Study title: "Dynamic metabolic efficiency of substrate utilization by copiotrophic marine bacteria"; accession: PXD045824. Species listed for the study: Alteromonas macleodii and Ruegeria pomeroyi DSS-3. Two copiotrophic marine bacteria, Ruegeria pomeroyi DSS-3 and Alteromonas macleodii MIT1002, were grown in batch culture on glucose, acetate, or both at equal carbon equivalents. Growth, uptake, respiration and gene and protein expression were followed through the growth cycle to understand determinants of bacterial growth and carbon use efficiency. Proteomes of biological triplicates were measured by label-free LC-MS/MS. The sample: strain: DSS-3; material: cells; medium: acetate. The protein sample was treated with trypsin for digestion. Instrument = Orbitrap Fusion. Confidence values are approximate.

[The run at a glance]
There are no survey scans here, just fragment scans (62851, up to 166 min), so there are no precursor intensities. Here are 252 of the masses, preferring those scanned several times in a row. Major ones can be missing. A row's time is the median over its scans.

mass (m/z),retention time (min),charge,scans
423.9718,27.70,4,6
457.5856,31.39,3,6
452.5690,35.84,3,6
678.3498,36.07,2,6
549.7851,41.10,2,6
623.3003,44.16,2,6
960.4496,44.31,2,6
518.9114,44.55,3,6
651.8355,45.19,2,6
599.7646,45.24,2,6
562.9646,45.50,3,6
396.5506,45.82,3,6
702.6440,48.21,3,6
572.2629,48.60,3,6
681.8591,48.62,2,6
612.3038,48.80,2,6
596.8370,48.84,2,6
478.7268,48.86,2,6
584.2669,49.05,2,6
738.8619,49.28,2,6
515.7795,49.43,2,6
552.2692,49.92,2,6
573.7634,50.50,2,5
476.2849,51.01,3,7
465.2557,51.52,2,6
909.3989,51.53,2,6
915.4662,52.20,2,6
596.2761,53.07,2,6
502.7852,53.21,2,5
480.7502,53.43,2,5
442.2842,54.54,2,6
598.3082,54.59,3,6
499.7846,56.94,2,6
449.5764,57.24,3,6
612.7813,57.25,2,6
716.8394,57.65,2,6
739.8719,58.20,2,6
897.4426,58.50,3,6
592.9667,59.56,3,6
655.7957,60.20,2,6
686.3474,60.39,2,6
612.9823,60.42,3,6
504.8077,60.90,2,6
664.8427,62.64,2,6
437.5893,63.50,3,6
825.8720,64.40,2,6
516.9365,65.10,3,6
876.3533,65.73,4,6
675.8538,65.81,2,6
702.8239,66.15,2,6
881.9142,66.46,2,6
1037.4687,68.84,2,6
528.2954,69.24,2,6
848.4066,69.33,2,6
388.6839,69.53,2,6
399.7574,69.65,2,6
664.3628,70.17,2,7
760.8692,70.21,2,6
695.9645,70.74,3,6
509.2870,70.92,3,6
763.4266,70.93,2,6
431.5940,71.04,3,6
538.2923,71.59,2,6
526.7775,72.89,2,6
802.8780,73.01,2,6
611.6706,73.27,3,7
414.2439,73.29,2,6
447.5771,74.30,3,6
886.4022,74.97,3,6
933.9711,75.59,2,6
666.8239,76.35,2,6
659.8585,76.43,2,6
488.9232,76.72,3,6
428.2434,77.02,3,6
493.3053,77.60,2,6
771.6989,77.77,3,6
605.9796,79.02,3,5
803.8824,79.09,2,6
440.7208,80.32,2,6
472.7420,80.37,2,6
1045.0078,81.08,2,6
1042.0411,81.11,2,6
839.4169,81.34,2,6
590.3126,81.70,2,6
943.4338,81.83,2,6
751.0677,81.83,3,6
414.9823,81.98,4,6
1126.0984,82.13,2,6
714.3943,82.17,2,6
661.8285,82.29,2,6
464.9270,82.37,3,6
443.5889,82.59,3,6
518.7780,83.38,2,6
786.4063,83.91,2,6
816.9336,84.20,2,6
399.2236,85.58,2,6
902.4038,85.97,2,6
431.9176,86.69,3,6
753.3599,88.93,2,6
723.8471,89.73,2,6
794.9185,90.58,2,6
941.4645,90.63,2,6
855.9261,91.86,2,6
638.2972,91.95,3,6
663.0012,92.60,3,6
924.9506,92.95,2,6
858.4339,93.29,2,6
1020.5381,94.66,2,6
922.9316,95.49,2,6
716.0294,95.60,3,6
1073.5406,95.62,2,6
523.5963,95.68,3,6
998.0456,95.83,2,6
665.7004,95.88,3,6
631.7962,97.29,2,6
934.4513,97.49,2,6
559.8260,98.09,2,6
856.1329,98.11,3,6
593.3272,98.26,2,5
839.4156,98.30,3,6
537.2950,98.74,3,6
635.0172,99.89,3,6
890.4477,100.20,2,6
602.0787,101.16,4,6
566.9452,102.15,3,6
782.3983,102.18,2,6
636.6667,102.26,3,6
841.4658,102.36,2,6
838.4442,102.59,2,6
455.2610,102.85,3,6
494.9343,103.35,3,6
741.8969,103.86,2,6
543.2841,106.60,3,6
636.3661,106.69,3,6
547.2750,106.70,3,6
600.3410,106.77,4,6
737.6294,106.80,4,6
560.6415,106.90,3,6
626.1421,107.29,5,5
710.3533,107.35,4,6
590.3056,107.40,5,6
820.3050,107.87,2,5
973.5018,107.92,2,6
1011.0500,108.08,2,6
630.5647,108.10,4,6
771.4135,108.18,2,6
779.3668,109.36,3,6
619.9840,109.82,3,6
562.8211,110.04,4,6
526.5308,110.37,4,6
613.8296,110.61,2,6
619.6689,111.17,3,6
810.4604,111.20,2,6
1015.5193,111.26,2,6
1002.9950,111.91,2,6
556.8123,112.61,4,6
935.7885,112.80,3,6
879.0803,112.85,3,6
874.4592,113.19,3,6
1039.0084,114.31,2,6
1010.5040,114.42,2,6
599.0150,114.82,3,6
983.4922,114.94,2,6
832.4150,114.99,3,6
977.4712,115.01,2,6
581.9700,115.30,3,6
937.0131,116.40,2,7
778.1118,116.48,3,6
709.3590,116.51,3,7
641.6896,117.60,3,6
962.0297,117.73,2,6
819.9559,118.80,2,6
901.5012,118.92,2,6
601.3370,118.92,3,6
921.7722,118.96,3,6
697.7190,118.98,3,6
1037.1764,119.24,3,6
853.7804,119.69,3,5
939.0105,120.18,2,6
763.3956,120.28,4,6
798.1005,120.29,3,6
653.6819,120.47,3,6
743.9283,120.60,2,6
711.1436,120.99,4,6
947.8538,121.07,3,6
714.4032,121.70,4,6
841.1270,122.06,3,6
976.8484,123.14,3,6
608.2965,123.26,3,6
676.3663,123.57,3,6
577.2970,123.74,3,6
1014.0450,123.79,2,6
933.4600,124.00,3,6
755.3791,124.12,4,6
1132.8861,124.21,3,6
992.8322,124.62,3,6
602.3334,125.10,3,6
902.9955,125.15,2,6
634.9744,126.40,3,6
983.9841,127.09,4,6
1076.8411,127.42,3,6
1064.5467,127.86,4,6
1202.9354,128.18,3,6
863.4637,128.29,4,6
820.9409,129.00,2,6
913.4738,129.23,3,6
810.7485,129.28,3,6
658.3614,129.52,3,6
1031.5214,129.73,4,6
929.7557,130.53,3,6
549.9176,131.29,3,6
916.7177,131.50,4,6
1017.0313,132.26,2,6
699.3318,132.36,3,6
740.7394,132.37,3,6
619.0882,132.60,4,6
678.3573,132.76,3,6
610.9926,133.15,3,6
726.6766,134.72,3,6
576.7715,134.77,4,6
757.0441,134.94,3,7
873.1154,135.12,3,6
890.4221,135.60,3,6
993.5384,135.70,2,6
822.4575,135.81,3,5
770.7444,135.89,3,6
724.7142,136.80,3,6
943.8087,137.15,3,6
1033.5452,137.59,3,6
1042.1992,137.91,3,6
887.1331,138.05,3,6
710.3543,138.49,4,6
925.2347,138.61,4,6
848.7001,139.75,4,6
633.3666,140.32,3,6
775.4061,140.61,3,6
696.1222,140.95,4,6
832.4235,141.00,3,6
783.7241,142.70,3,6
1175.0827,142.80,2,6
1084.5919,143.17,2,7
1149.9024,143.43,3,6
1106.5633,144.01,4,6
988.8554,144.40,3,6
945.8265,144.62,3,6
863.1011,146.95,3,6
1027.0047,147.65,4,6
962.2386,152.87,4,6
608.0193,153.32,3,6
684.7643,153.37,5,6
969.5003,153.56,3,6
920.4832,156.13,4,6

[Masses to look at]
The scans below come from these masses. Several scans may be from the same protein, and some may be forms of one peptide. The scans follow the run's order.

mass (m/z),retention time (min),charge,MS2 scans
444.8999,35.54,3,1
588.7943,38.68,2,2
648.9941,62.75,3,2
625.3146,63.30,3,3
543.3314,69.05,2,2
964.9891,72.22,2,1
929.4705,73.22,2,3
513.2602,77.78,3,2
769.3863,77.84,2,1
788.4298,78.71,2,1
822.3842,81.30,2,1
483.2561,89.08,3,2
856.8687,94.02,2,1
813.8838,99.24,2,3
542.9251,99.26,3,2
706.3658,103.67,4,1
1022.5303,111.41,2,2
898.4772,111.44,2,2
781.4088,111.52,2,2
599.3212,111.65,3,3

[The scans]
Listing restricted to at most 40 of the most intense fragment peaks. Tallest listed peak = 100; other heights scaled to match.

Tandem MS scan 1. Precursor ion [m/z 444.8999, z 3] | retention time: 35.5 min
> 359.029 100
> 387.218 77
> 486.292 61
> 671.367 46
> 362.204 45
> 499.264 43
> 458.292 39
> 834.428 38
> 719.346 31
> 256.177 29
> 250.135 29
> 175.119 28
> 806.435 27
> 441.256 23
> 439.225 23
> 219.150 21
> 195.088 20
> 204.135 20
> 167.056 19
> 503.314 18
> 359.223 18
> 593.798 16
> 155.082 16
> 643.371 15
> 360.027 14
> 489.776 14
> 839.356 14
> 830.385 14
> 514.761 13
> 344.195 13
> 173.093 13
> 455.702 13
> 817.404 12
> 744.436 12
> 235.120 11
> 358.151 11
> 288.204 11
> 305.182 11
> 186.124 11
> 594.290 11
Ions assigned: 204.135 -> y2 +GK, 305.182 -> y3 +T, 362.204 -> y4 +G, 499.264 -> y5 +H, 250.135 -> y5²⁺, 719.346 -> y7 +GY, 256.177 -> b2 +RV, 387.218 -> b3 +M, 671.367 -> b6 +VQG, 834.428 -> b7 +Y, 514.761 -> b9²⁺ +HG, 593.798 -> b11²⁺ +TG, 186.124 -> y2-H2O, 344.195 -> y4-H2O, 173.093 -> y4-NH3²⁺, 830.385 -> y8-NH3, 817.404 -> b7-NH3, 359.223 -> a3, 643.371 -> a6, 806.435 -> a7, 439.225 -> precursor-NH3³⁺, 195.088 -> HG internal, 358.151 -> GYH internal
Call: RVMVQGYHGTGK
Chance of being right: 99%
From: Cobaltochelatase subunit CobS (SPO2853, Q5LPJ5)

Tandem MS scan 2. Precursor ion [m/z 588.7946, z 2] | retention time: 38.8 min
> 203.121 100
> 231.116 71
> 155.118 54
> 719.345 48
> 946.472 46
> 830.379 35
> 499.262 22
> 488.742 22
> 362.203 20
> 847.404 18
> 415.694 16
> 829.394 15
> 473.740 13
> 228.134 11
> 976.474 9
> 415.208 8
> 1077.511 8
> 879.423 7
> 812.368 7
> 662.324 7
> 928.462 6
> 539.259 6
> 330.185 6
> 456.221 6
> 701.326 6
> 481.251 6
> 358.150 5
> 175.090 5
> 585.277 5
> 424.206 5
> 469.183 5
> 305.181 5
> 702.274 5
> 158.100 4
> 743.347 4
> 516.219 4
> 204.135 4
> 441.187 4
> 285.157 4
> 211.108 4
Relative to scan 1, this peptide measures about 156.10 Da lighter. The peaks in common include scan 1's y2, y3, y4, y5 and y7. Shifted by that mass: scan 1's b3 to 231.116 (b2 here).
Ions assigned: 204.135 -> y2 +GK, 305.181 -> y3 +T, 362.203 -> y4 +G, 499.262 -> y5 +H, 662.324 -> y6 +Y, 719.345 -> y7 +G, 847.404 -> y8 +Q, 424.206 -> y8²⁺, 946.472 -> y9 +V, 473.740 -> y9²⁺, 1077.511 -> y10 +M, 539.259 -> y10²⁺, 231.116 -> b2 +VM, 330.185 -> b3 +V, 481.251 -> y5-H2O, 829.394 -> y8-H2O, 830.379 -> y8-NH3, 415.694 -> y8-NH3²⁺, 928.462 -> y9-H2O, 203.121 -> a2, 228.134 -> VQ internal, 285.157 -> VQG internal, 358.150 -> GYH internal
Call: VMVQGYHGTGK
Chance of being right: 99%
From: Cobaltochelatase subunit CobS (SPO2853, Q5LPJ5)

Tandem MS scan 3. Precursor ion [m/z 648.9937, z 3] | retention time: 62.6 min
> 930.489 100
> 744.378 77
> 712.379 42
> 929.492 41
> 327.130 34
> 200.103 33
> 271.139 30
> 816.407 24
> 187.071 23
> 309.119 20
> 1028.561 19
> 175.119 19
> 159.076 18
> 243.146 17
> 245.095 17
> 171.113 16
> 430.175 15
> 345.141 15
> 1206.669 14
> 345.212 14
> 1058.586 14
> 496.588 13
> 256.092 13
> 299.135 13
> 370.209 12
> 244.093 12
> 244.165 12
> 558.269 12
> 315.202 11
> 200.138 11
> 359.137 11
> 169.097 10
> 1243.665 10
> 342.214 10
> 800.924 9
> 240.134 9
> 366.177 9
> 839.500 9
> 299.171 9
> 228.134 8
Ions assigned: 175.119 -> y1 +R, 930.489 -> y8, 1058.586 -> y9 +K, 1243.665 -> y11 +NA, 744.378 -> y13²⁺ +PM(+15.99), 800.924 -> y14²⁺ +I, 187.071 -> b2 +AD, 244.093 -> b3 +G, 345.141 -> b4 +T, 816.407 -> y7-NH3, 712.379 -> y13-CH4SO²⁺, 327.130 -> b4-H2O, 159.076 -> a2, 200.138 -> AK internal, 245.095 -> PM(+15.99) internal, 359.137 -> PM(+15.99)N internal, 430.175 -> PM(+15.99)NA internal, 558.269 -> PM(+15.99)NAK internal
Call: ADGTIPM(+15.99)NAKPTEEISVR
Chance of being right: 90%
From: Cobaltochelatase subunit CobS (SPO2853, Q5LPJ5)

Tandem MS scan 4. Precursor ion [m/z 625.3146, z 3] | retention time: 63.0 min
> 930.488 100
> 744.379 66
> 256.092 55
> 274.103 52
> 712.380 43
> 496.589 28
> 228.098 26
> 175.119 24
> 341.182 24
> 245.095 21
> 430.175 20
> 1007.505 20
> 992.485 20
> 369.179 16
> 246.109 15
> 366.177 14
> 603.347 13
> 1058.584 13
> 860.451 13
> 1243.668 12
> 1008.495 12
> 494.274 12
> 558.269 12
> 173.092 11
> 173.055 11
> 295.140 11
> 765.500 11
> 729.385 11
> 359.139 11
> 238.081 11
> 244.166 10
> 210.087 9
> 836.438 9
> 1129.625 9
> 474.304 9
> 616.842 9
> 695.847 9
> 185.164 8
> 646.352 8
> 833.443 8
Against scan 3, this peptide measures about 71.04 Da lighter. Shared peaks include that scan's y1, y8, y9, y11 and y13²⁺. Moved by the same mass: that scan's b3 to 173.055 (b2 here), b4 to 274.103 (b3 here).
Ions assigned: 175.119 -> y1 +R, 474.304 -> y4 +ISV, 603.347 -> y5 +E, 833.443 -> y7 +TE, 930.488 -> y8 +P, 1058.584 -> y9 +K, 1129.625 -> y10 +A, 1243.668 -> y11 +N, 695.847 -> y12²⁺ +M(+15.99), 744.379 -> y13²⁺ +P, 173.055 -> b2 +DG, 274.103 -> b3 +T, 712.380 -> y13-CH4SO²⁺, 256.092 -> b3-H2O, 369.179 -> b4-H2O, 246.109 -> a3, 245.095 -> PM(+15.99) internal, 359.139 -> PM(+15.99)N internal, 430.175 -> PM(+15.99)NA internal, 558.269 -> PM(+15.99)NAK internal
Call: DGTIPM(+15.99)NAKPTEEISVR
Chance of being right: 99%
From: Cobaltochelatase subunit CobS (SPO2853, Q5LPJ5)

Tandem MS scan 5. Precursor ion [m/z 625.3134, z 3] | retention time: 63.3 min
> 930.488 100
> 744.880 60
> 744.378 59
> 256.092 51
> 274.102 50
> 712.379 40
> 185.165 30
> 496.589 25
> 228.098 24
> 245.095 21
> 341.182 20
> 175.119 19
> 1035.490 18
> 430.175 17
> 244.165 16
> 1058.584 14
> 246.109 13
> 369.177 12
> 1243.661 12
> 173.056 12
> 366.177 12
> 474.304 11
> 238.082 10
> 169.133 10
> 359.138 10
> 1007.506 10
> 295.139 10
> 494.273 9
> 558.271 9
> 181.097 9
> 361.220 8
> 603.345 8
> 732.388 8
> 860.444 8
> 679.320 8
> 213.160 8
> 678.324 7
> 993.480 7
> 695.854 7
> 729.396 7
The same precursor as scan 4 and at about the same time. Shared peaks include scan 4's y1, y4, y5, y8, y9, y11, y12²⁺ and y13²⁺.
Ions assigned: 175.119 -> y1 +R, 361.220 -> y3 +SV, 474.304 -> y4 +I, 603.345 -> y5 +E, 732.388 -> y6 +E, 930.488 -> y8 +PT, 1058.584 -> y9 +K, 1243.661 -> y11 +NA, 695.854 -> y12²⁺ +M(+15.99), 744.378 -> y13²⁺ +P, 173.056 -> b2 +DG, 274.102 -> b3 +T, 712.379 -> y13-CH4SO²⁺, 256.092 -> b3-H2O, 369.177 -> b4-H2O, 246.109 -> a3, 245.095 -> PM(+15.99) internal, 359.138 -> PM(+15.99)N internal, 430.175 -> PM(+15.99)NA internal, 558.271 -> PM(+15.99)NAK internal, 744.880 -> y13²⁺ M+1
Call: DGTIPM(+15.99)NAKPTEEISVR
Chance of being right: 99%
From: Cobaltochelatase subunit CobS (SPO2853, Q5LPJ5)

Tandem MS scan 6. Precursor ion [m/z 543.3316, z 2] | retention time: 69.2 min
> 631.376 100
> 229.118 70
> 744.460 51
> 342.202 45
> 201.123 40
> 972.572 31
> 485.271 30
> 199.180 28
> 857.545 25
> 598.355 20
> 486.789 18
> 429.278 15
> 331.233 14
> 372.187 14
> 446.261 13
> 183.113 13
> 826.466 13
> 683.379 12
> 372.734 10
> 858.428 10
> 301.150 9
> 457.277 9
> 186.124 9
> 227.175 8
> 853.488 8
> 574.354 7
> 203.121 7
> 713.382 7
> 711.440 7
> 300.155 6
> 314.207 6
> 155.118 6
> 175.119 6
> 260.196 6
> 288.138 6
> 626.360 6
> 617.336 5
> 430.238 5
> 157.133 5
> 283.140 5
Ions assigned: 260.196 -> y2 +IK, 331.233 -> y3 +A, 446.261 -> y4 +D, 574.354 -> y5 +K, 631.376 -> y6 +G, 744.460 -> y7 +I, 372.734 -> y7²⁺, 857.545 -> y8 +L, 429.278 -> y8²⁺, 972.572 -> y9 +D, 486.789 -> y9²⁺, 229.118 -> b2 +ID, 342.202 -> b3 +L, 826.466 -> b8, 201.123 -> a2, 314.207 -> a3, 186.124 -> GK internal, 199.180 -> LI-CO internal, 227.175 -> LI internal, 300.155 -> DAI internal, 301.150 -> GKD internal, 372.187 -> GKDA internal
Call: IDLIGKDAIK
Chance of being right: 99%
From: Cobaltochelatase subunit CobS (SPO2853, Q5LPJ5)

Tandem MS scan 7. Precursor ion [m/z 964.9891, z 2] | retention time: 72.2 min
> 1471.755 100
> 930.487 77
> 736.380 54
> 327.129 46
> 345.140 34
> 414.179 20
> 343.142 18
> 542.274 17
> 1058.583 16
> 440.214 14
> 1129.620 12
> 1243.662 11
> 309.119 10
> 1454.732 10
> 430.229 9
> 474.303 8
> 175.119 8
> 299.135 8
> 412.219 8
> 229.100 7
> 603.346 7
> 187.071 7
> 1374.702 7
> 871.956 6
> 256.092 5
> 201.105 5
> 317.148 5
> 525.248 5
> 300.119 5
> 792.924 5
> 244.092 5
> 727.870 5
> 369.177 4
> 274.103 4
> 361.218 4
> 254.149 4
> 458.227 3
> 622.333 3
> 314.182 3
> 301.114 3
Compared with scan 3, the neutral mass is about 16.00 Da lighter. The peaks in common include that scan's b2, b3, b4, y1, y8, y9 and y11. Shifted by that mass, divided by the ion's charge: that scan's y13²⁺ to 736.380, y14²⁺ to 792.924.
Ions assigned: 175.119 -> y1 +R, 361.218 -> y3 +SV, 474.303 -> y4 +I, 603.346 -> y5 +E, 930.487 -> y8 +PTE, 1058.583 -> y9 +K, 1129.620 -> y10 +A, 1243.662 -> y11 +N, 622.333 -> y11²⁺, 1374.702 -> y12 +M, 1471.755 -> y13 +P, 736.380 -> y13²⁺, 792.924 -> y14²⁺ +I, 871.956 -> y16²⁺ +GT, 187.071 -> b2 +AD, 244.092 -> b3 +G, 345.140 -> b4 +T, 458.227 -> b5 +I, 1454.732 -> y13-NH3, 727.870 -> y13-NH3²⁺, 327.129 -> b4-H2O, 440.214 -> b5-H2O, 430.229 -> a5, 201.105 -> PM-CO internal, 229.100 -> PM internal, 256.092 -> DGT-H2O internal, 274.103 -> DGT internal, 314.182 -> NAK internal, 343.142 -> PMN internal, 414.179 -> PMNA internal, 542.274 -> PMNAK internal
Call: ADGTIPMNAKPTEEISVR
Chance of being right: 99%
From: Cobaltochelatase subunit CobS (SPO2853, Q5LPJ5)

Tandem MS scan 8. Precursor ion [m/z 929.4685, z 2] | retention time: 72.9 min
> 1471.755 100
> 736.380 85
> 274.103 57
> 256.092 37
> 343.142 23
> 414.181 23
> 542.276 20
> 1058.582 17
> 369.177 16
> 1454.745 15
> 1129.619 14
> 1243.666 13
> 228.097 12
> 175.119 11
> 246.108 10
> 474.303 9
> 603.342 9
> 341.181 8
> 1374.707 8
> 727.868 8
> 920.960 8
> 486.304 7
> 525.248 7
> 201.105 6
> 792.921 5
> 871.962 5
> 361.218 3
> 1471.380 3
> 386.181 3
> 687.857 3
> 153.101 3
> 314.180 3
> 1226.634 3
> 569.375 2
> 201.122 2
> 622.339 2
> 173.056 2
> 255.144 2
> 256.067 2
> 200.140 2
Relative to scan 5, the neutral mass is about 16.00 Da lighter. The peaks in common include scan 5's b2, b3, y1, y3, y4, y5, y9 and y11. Shifted by that mass, divided by the ion's charge: that scan's y12²⁺ to 687.857, y13²⁺ to 736.380.
Ions assigned: 175.119 -> y1 +R, 361.218 -> y3 +SV, 474.303 -> y4 +I, 603.342 -> y5 +E, 1058.582 -> y9, 1129.619 -> y10 +A, 1243.666 -> y11 +N, 622.339 -> y11²⁺, 1374.707 -> y12 +M, 687.857 -> y12²⁺, 1471.755 -> y13 +P, 736.380 -> y13²⁺, 792.921 -> y14²⁺ +I, 871.962 -> y16²⁺ +GT, 173.056 -> b2 +DG, 274.103 -> b3 +T, 1226.634 -> y11-NH3, 1454.745 -> y13-NH3, 727.868 -> y13-NH3²⁺, 256.092 -> b3-H2O, 369.177 -> b4-H2O, 246.108 -> a3, 920.960 -> precursor-NH3²⁺, 200.140 -> AK internal, 201.122 -> IS internal, 314.180 -> NAK internal, 343.142 -> PMN internal, 414.181 -> PMNA internal, 542.276 -> PMNAK internal
Call: DGTIPMNAKPTEEISVR
Chance of being right: 99%
From: Cobaltochelatase subunit CobS (SPO2853, Q5LPJ5)

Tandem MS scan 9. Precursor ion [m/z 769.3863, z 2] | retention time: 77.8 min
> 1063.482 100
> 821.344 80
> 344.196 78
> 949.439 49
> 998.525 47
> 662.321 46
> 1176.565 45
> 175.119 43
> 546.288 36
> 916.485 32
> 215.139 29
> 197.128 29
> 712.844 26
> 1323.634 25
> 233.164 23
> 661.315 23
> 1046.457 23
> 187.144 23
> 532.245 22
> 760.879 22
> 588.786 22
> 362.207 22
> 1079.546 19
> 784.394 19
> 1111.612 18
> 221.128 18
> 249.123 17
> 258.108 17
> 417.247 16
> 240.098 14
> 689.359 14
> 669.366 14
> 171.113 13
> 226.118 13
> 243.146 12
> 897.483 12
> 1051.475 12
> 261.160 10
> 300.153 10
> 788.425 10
Ions assigned: 175.119 -> y1 +R, 417.247 -> y3 +LE, 546.288 -> y4 +E, 661.315 -> y5 +D, 821.344 -> y6 +C(+57.02), 949.439 -> y7 +K, 1063.482 -> y8 +N, 532.245 -> y8²⁺, 1176.565 -> y9 +L, 588.786 -> y9²⁺, 1323.634 -> y10 +F, 662.321 -> y10²⁺, 712.844 -> y11²⁺ +T, 215.139 -> b2 +LT, 362.207 -> b3 +F, 1046.457 -> y8-NH3, 197.128 -> b2-H2O, 344.196 -> b3-H2O, 187.144 -> a2, 760.879 -> precursor-NH3²⁺, 221.128 -> TF-CO internal, 233.164 -> FL-CO internal, 243.146 -> NK internal, 249.123 -> TF internal, 261.160 -> FL internal
Call: LTFLNKC(+57.02)DELER
Chance of being right: 99%
From: Cobaltochelatase subunit CobS (SPO2853, Q5LPJ5)

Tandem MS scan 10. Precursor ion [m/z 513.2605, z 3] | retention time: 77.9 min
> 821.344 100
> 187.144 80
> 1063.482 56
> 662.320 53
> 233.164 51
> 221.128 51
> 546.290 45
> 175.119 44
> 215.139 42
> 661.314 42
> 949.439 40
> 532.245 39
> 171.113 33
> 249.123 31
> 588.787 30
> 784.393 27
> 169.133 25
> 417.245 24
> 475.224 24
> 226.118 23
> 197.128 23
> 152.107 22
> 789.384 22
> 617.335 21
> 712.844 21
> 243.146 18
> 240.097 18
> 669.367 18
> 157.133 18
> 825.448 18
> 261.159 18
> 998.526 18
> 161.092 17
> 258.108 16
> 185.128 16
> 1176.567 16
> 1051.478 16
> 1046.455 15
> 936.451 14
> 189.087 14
The same neutral mass as scan 9, in a different charge state and at about the same time. Shared peaks include that scan's y6, y7, y8, y8²⁺, y9, y9²⁺, y10²⁺ and y11²⁺.
Ions assigned: 175.119 -> y1 +R, 417.245 -> y3 +LE, 546.290 -> y4 +E, 661.314 -> y5 +D, 821.344 -> y6 +C(+57.02), 949.439 -> y7 +K, 475.224 -> y7²⁺, 1063.482 -> y8 +N, 532.245 -> y8²⁺, 1176.567 -> y9 +L, 588.787 -> y9²⁺, 662.320 -> y10²⁺ +F, 712.844 -> y11²⁺ +T, 215.139 -> b2 +LT, 1046.455 -> y8-NH3, 197.128 -> b2-H2O, 187.144 -> a2, 221.128 -> TF-CO internal, 233.164 -> FL-CO internal, 243.146 -> NK internal, 249.123 -> TF internal, 261.159 -> FL internal
Call: LTFLNKC(+57.02)DELER
Chance of being right: 99%
From: Cobaltochelatase subunit CobS (SPO2853, Q5LPJ5)

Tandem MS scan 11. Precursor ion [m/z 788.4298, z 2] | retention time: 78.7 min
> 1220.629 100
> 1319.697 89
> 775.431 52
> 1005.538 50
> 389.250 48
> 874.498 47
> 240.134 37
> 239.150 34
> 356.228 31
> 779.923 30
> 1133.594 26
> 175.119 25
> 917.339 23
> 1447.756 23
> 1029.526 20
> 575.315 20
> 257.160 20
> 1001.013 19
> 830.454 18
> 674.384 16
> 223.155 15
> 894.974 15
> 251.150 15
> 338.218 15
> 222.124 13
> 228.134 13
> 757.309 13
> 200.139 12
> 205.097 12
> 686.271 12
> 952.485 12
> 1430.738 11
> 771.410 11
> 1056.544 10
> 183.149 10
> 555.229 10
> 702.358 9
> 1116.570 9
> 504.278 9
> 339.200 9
Ions assigned: 175.119 -> y1 +R, 389.250 -> y3 +LT, 504.278 -> y4 +D, 575.315 -> y5 +A, 674.384 -> y6 +V, 775.431 -> y7 +T, 874.498 -> y8 +V, 1005.538 -> y9 +M, 1133.594 -> y10 +Q, 1220.629 -> y11 +S, 1319.697 -> y12 +V, 1447.756 -> y13 +Q, 257.160 -> b2 +KQ, 356.228 -> b3 +V, 702.358 -> b6 +SQM, 1116.570 -> y10-NH3, 1430.738 -> y13-NH3, 239.150 -> b2-H2O, 240.134 -> b2-NH3, 338.218 -> b3-H2O, 339.200 -> b3-NH3, 200.139 -> QV-CO internal, 228.134 -> QV internal
Call: KQVSQMVTVADLTR
Chance of being right: 99%
From: Cobaltochelatase subunit CobS (SPO2853, Q5LPJ5)

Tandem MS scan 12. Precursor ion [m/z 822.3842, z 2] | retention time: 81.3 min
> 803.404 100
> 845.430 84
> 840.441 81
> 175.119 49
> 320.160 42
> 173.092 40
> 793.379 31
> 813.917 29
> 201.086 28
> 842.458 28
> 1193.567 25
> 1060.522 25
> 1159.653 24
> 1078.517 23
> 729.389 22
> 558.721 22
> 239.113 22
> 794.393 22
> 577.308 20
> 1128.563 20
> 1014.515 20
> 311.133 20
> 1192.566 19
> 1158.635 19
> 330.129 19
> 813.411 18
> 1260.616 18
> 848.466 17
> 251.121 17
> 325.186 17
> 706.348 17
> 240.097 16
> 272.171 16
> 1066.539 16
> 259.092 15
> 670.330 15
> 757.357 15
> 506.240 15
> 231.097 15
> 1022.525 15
Ions assigned: 175.119 -> y1 +R, 272.171 -> y2 +P, 506.240 -> y4 +M(+15.99)S, 706.348 -> y6 +TV, 793.379 -> y7 +S, 1078.517 -> y10 +GDL, 1192.566 -> y11 +N, 173.092 -> b2 +TA, 320.160 -> b3 +F, 729.389 -> y7-CH4SO, 1014.515 -> y10-CH4SO, 1128.563 -> y11-CH4SO, 1193.567 -> y11 M+1
Call: TAFMNGDLSTVM(+15.99)SPR picked at isotope +1
Chance of being right: 99%
From: Cobaltochelatase subunit CobS (SPO2853, Q5LPJ5)

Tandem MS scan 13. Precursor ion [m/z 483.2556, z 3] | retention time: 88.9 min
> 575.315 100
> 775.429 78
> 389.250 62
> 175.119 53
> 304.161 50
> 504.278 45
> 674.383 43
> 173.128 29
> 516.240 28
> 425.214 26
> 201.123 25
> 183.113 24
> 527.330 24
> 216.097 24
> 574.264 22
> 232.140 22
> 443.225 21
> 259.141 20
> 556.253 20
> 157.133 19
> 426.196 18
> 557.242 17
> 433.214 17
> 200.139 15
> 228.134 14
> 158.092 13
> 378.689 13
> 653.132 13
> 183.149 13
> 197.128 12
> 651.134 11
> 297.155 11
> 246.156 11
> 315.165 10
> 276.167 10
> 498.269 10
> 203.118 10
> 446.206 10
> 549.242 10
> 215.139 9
Compared with scan 11, the neutral mass is about 128.10 Da lighter. Shared peaks include that scan's y1, y3, y4, y5, y6 and y7. Shifted by that mass: scan 11's b3 to 228.134 (b2 here), b6 to 574.264 (b5 here).
Ions assigned: 175.119 -> y1 +R, 276.167 -> y2 +T, 389.250 -> y3 +L, 504.278 -> y4 +D, 575.315 -> y5 +A, 674.383 -> y6 +V, 775.429 -> y7 +T, 228.134 -> b2 +QV, 315.165 -> b3 +S, 443.225 -> b4 +Q, 574.264 -> b5 +M, 158.092 -> y1-NH3, 259.141 -> y2-NH3, 297.155 -> b3-H2O, 425.214 -> b4-H2O, 426.196 -> b4-NH3, 556.253 -> b5-H2O, 557.242 -> b5-NH3, 200.139 -> a2, 173.128 -> VT-CO internal, 183.113 -> VT-H2O internal, 197.128 -> LT-H2O internal, 201.123 -> VT internal, 215.139 -> LT internal, 216.097 -> SQ internal, 446.206 -> VSQM internal
Call: QVSQMVTVADLTR
Chance of being right: 99%
From: Cobaltochelatase subunit CobS (SPO2853, Q5LPJ5)

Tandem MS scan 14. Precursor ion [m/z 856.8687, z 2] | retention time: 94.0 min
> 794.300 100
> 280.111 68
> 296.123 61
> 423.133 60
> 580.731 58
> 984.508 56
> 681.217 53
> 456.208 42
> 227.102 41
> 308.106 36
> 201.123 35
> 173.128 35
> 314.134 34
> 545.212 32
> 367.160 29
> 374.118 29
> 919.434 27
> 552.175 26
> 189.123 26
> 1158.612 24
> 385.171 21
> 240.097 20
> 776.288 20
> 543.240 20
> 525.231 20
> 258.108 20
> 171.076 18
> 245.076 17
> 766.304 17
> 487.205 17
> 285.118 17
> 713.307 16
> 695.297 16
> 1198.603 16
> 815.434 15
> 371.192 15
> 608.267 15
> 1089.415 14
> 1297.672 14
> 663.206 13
Ions assigned: 189.123 -> y2 +LG, 919.434 -> y10, 308.106 -> b2 +C(+57.02)F, 423.133 -> b3 +D, 552.175 -> b4 +E, 681.217 -> b5 +E, 794.300 -> b6 +L, 663.206 -> b5-H2O, 776.288 -> b6-H2O, 1089.415 -> b9-H2O, 280.111 -> a2, 766.304 -> a6, 296.123 -> PES-H2O internal, 314.134 -> PES internal, 374.118 -> DEE internal, 385.171 -> PESA internal, 456.208 -> PESAA internal, 487.205 -> DEEL internal, 543.240 -> PESAAS internal
Call: C(+57.02)FDEELPESAASTSLG
Chance of being right: 90%
From: Cobaltochelatase subunit CobS (SPO2853, Q5LPJ5)

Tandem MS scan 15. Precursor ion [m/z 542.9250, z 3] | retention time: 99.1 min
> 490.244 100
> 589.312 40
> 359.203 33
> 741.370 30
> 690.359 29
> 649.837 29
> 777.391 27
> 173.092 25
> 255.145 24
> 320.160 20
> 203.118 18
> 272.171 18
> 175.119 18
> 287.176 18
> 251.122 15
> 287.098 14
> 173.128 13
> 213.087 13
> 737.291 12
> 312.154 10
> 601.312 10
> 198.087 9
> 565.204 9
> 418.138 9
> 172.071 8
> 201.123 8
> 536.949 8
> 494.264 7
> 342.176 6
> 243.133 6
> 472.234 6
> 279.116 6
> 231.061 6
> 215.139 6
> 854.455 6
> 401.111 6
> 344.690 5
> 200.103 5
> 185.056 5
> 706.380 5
Ions assigned: 175.119 -> y1 +R, 272.171 -> y2 +P, 359.203 -> y3 +S, 490.244 -> y4 +M, 589.312 -> y5 +V, 690.359 -> y6 +T, 777.391 -> y7 +S, 173.092 -> b2 +TA, 320.160 -> b3 +F, 737.291 -> b7, 255.145 -> y2-NH3, 342.176 -> y3-NH3, 472.234 -> y4-H2O, 172.071 -> NG internal, 173.128 -> LS-CO internal, 201.123 -> LS internal, 251.122 -> FM-CO internal, 279.116 -> FM internal, 287.098 -> NGD internal, 418.138 -> MNGD internal
Call: TAFMNGDLSTVMSPR
Chance of being right: 99%
From: Cobaltochelatase subunit CobS (SPO2853, Q5LPJ5)

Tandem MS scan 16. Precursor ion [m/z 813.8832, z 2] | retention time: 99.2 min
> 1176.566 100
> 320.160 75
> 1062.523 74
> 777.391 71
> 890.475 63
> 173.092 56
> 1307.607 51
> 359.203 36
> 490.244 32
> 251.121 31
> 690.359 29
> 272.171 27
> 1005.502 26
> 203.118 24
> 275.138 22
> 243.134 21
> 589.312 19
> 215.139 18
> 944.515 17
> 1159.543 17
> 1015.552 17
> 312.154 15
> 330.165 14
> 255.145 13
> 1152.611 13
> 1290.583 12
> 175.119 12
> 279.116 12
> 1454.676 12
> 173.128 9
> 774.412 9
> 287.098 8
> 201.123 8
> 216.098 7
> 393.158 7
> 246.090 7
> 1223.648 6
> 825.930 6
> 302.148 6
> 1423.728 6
Same neutral mass as scan 15, at another charge and at about the same time. Recurring here: that scan's b3, y1, y2, y3, y4, y5, y6 and y7.
Ions assigned: 175.119 -> y1 +R, 272.171 -> y2 +P, 359.203 -> y3 +S, 490.244 -> y4 +M, 589.312 -> y5 +V, 690.359 -> y6 +T, 777.391 -> y7 +S, 890.475 -> y8 +L, 1005.502 -> y9 +D, 1062.523 -> y10 +G, 1176.566 -> y11 +N, 1307.607 -> y12 +M, 1454.676 -> y13 +F, 173.092 -> b2 +TA, 320.160 -> b3 +F, 255.145 -> y2-NH3, 1159.543 -> y11-NH3, 1290.583 -> y12-NH3, 302.148 -> b3-H2O, 173.128 -> LS-CO internal, 201.123 -> LS internal, 246.090 -> MN internal, 251.121 -> FM-CO internal, 279.116 -> FM internal, 287.098 -> NGD internal, 393.158 -> FMN internal
Call: TAFMNGDLSTVMSPR
Chance of being right: 99%
From: Cobaltochelatase subunit CobS (SPO2853, Q5LPJ5)

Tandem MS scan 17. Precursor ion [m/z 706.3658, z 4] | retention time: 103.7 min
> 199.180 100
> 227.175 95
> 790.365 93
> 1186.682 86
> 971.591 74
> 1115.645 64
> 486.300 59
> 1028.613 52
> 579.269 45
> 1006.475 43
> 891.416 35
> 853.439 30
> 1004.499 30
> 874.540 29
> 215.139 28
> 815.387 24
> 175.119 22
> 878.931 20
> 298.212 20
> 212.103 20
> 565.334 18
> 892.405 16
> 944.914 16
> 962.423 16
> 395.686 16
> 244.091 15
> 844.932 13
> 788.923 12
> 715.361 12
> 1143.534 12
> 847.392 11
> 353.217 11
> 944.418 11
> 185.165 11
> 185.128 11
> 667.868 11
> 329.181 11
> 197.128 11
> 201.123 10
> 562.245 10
Ions assigned: 175.119 -> y1 +R, 579.269 -> y4 +PC(+57.02)F, 790.365 -> y6 +PN, 395.686 -> y6²⁺, 891.416 -> y7 +T, 1004.499 -> y8 +I, 667.868 -> b12²⁺, 788.923 -> b14²⁺ +QN, 853.439 -> b15²⁺ +E, 562.245 -> y4-NH3, 844.932 -> b15-NH3²⁺, 185.165 -> a2
Call: VLEHDGKLTLLDQNEIITPNPC(+57.02)FR
Chance of being right: 90%
From: Cobaltochelatase subunit CobS (SPO2853, Q5LPJ5)
Looks chimeric with: LLASGPPLVYAAIK, charge 2, m/z 706.93; its peaks: 227.175 -> b2, 298.212 -> b3, 565.334 -> y5, 874.540 -> y8, 971.591 -> y9, 1028.613 -> y10, 1115.645 -> y11, 1186.682 -> y12

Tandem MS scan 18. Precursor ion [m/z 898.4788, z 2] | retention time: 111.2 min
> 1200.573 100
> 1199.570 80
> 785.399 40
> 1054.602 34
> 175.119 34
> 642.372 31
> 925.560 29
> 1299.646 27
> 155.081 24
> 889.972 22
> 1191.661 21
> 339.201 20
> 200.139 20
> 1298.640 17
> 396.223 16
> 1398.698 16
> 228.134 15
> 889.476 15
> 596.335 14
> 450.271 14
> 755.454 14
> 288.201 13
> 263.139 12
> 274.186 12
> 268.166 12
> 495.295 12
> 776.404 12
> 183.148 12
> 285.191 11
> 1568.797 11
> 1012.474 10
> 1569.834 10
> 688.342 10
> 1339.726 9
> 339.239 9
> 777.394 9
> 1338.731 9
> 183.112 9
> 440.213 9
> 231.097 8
Ions assigned: 175.119 -> y1 +R, 288.201 -> y2 +L, 642.372 -> y5 +PWA, 755.454 -> y6 +L, 925.560 -> y8 +GI, 1054.602 -> y9 +E, 1191.661 -> y10 +H, 596.335 -> y10²⁺, 1338.731 -> y11 +F, 228.134 -> b2 +QV, 776.404 -> y13-NH3²⁺, 440.213 -> b4-H2O, 200.139 -> a2, 889.476 -> precursor-H2O²⁺, 889.972 -> precursor-NH3²⁺, 1339.726 -> y11 M+1
Call: QVTEFHEGILPWALR
Chance of being right: 99%
From: Cobaltochelatase subunit CobS (SPO2853, Q5LPJ5)
Looks chimeric with: GPLQVVPNPDEVMEIR, charge 2, m/z 896.97; its peaks: 155.081 -> b2, 268.166 -> b3, 396.223 -> b4, 495.295 -> b5, 1199.570 -> y10, 1298.640 -> y11

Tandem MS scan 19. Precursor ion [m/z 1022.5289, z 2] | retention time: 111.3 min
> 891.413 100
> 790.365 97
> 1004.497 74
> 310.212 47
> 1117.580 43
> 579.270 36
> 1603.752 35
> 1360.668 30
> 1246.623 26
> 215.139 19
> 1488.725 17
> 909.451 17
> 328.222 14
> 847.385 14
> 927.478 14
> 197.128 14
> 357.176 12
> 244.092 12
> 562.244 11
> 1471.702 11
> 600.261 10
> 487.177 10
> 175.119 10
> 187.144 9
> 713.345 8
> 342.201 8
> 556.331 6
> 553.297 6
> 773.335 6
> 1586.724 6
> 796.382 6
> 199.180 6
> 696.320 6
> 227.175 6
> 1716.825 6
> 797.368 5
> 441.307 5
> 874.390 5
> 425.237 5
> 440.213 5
Relative to scan 17, the neutral mass is about 778.39 Da lighter. Recurring here: that scan's y1, y4, y6, y7 and y8.
Ions assigned: 175.119 -> y1 +R, 579.270 -> y4 +PC(+57.02)F, 790.365 -> y6 +PN, 891.413 -> y7 +T, 1004.497 -> y8 +I, 1117.580 -> y9 +I, 1246.623 -> y10 +E, 1360.668 -> y11 +N, 1488.725 -> y12 +Q, 1603.752 -> y13 +D, 1716.825 -> y14 +L, 215.139 -> b2 +LT, 328.222 -> b3 +L, 441.307 -> b4 +L, 556.331 -> b5 +D, 927.478 -> b8 +QNE, 562.244 -> y4-NH3, 773.335 -> y6-NH3, 874.390 -> y7-NH3, 1471.702 -> y12-NH3, 1586.724 -> y13-NH3, 197.128 -> b2-H2O, 310.212 -> b3-H2O, 187.144 -> a2, 199.180 -> LL-CO internal, 227.175 -> LL internal, 244.092 -> DQ internal, 342.201 -> LLD internal, 357.176 -> LDQ internal, 487.177 -> DQNE internal
Call: LTLLDQNEIITPNPC(+57.02)FR
Chance of being right: 99%
From: Cobaltochelatase subunit CobS (SPO2853, Q5LPJ5)

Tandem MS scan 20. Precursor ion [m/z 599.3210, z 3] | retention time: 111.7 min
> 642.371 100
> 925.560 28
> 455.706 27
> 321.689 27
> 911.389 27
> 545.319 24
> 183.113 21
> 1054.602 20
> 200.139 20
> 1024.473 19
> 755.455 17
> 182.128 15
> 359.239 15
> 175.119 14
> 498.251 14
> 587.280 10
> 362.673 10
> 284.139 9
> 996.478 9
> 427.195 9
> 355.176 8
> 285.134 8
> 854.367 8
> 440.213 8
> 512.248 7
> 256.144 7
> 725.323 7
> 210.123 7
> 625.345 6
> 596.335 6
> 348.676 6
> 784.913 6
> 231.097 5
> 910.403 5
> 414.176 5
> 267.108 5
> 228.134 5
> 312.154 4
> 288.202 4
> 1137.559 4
Same neutral mass as scan 18, at another charge and at about the same time. Recurring here: that scan's b2, y1, y2, y5, y6, y8, y9 and y10²⁺.
Ions assigned: 175.119 -> y1 +R, 288.202 -> y2 +L, 359.239 -> y3 +A, 545.319 -> y4 +W, 642.371 -> y5 +P, 321.689 -> y5²⁺, 755.455 -> y6 +L, 925.560 -> y8 +GI, 1054.602 -> y9 +E, 596.335 -> y10²⁺ +H, 784.913 -> y13²⁺ +TEF, 228.134 -> b2 +QV, 625.345 -> y5-NH3, 210.123 -> b2-H2O, 312.154 -> b3-NH3, 440.213 -> b4-H2O, 587.280 -> b5-H2O, 725.323 -> b6-NH3, 362.673 -> b6-H2O²⁺, 854.367 -> b7-NH3, 427.195 -> b7-H2O²⁺, 910.403 -> b8-H2O, 911.389 -> b8-NH3, 455.706 -> b8-H2O²⁺, 1024.473 -> b9-NH3, 512.248 -> b9-H2O²⁺, 1137.559 -> b10-NH3, 200.139 -> a2, 231.097 -> TE internal, 256.144 -> PW-CO internal, 267.108 -> HE internal, 284.139 -> PW internal, 285.134 -> FH internal, 355.176 -> PWA internal, 414.176 -> EFH internal
Call: QVTEFHEGILPWALR
Chance of being right: 99%
From: Cobaltochelatase subunit CobS (SPO2853, Q5LPJ5)

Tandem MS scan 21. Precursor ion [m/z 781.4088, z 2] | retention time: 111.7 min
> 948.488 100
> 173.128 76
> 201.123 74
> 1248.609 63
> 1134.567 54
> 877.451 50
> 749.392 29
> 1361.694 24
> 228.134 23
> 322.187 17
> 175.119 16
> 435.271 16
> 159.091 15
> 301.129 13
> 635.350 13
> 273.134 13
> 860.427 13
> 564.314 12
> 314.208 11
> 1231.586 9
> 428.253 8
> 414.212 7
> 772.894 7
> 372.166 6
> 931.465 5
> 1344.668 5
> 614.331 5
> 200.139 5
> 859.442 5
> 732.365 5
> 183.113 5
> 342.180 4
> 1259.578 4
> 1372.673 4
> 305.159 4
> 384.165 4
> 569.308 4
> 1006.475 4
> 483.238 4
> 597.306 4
Ions assigned: 175.119 -> y1 +R, 322.187 -> y2 +F, 435.271 -> y3 +I, 564.314 -> y4 +E, 635.350 -> y5 +A, 749.392 -> y6 +N, 877.451 -> y7 +Q, 948.488 -> y8 +A, 1134.567 -> y9 +W, 1248.609 -> y10 +N, 1361.694 -> y11 +I, 201.123 -> b2 +TV, 314.208 -> b3 +I, 428.253 -> b4 +N, 614.331 -> b5 +W, 305.159 -> y2-NH3, 732.365 -> y6-NH3, 859.442 -> y7-H2O, 860.427 -> y7-NH3, 931.465 -> y8-NH3, 1231.586 -> y10-NH3, 1344.668 -> y11-NH3, 183.113 -> b2-H2O, 597.306 -> b5-NH3, 173.128 -> a2, 772.894 -> precursor-NH3²⁺, 200.139 -> IN-CO internal, 228.134 -> IN internal, 273.134 -> NW-CO internal, 301.129 -> NW internal, 372.166 -> NWA internal, 414.212 -> INW internal, 159.091 -> imm. W
Call: TVINWAQNAEIFR
Chance of being right: 99%
From: Cobaltochelatase subunit CobS (SPO2853, Q5LPJ5)

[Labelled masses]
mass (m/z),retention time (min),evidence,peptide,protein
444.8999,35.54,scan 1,RVMVQGYHGTGK,Cobaltochelatase subunit CobS (Q5LPJ5)
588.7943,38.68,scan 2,VMVQGYHGTGK,Cobaltochelatase subunit CobS (Q5LPJ5)
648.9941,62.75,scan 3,ADGTIPM(+15.99)NAKPTEEISVR,Cobaltochelatase subunit CobS (Q5LPJ5)
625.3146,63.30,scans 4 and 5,DGTIPM(+15.99)NAKPTEEISVR,Cobaltochelatase subunit CobS (Q5LPJ5)
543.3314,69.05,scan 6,IDLIGKDAIK,Cobaltochelatase subunit CobS (Q5LPJ5)
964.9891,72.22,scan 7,ADGTIPMNAKPTEEISVR,Cobaltochelatase subunit CobS (Q5LPJ5)
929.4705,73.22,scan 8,DGTIPMNAKPTEEISVR,Cobaltochelatase subunit CobS (Q5LPJ5)
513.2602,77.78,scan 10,LTFLNKC(+57.02)DELER,Cobaltochelatase subunit CobS (Q5LPJ5)
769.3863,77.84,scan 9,LTFLNKC(+57.02)DELER,Cobaltochelatase subunit CobS (Q5LPJ5)
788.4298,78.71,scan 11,KQVSQMVTVADLTR,Cobaltochelatase subunit CobS (Q5LPJ5)
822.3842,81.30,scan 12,TAFMNGDLSTVM(+15.99)SPR picked at isotope +1,Cobaltochelatase subunit CobS (Q5LPJ5)
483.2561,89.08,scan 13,QVSQMVTVADLTR,Cobaltochelatase subunit CobS (Q5LPJ5)
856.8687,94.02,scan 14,C(+57.02)FDEELPESAASTSLG,Cobaltochelatase subunit CobS (Q5LPJ5)
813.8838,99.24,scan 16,TAFMNGDLSTVMSPR,Cobaltochelatase subunit CobS (Q5LPJ5)
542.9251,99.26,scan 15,TAFMNGDLSTVMSPR,Cobaltochelatase subunit CobS (Q5LPJ5)
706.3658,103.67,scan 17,VLEHDGKLTLLDQNEIITPNPC(+57.02)FR,Cobaltochelatase subunit CobS (Q5LPJ5)
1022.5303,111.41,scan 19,LTLLDQNEIITPNPC(+57.02)FR,Cobaltochelatase subunit CobS (Q5LPJ5)
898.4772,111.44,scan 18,QVTEFHEGILPWALR,Cobaltochelatase subunit CobS (Q5LPJ5)
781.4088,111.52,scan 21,TVINWAQNAEIFR,Cobaltochelatase subunit CobS (Q5LPJ5)
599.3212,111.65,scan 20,QVTEFHEGILPWALR,Cobaltochelatase subunit CobS (Q5LPJ5)

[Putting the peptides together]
- Scans 1, 2, 3, 4, 5, 6, 7, 8, 9, 10, 11, 12, 13, 14, 15, 16, 17, 18, 19, 20 and 21: 14 peptides of Cobaltochelatase subunit CobS (SPO2853, Q5LPJ5). These scans cover residues 2-19, 66-77, 104-113, 119-133, 157-180, 243-284, 292-303 and 313-328 of its 328 residues.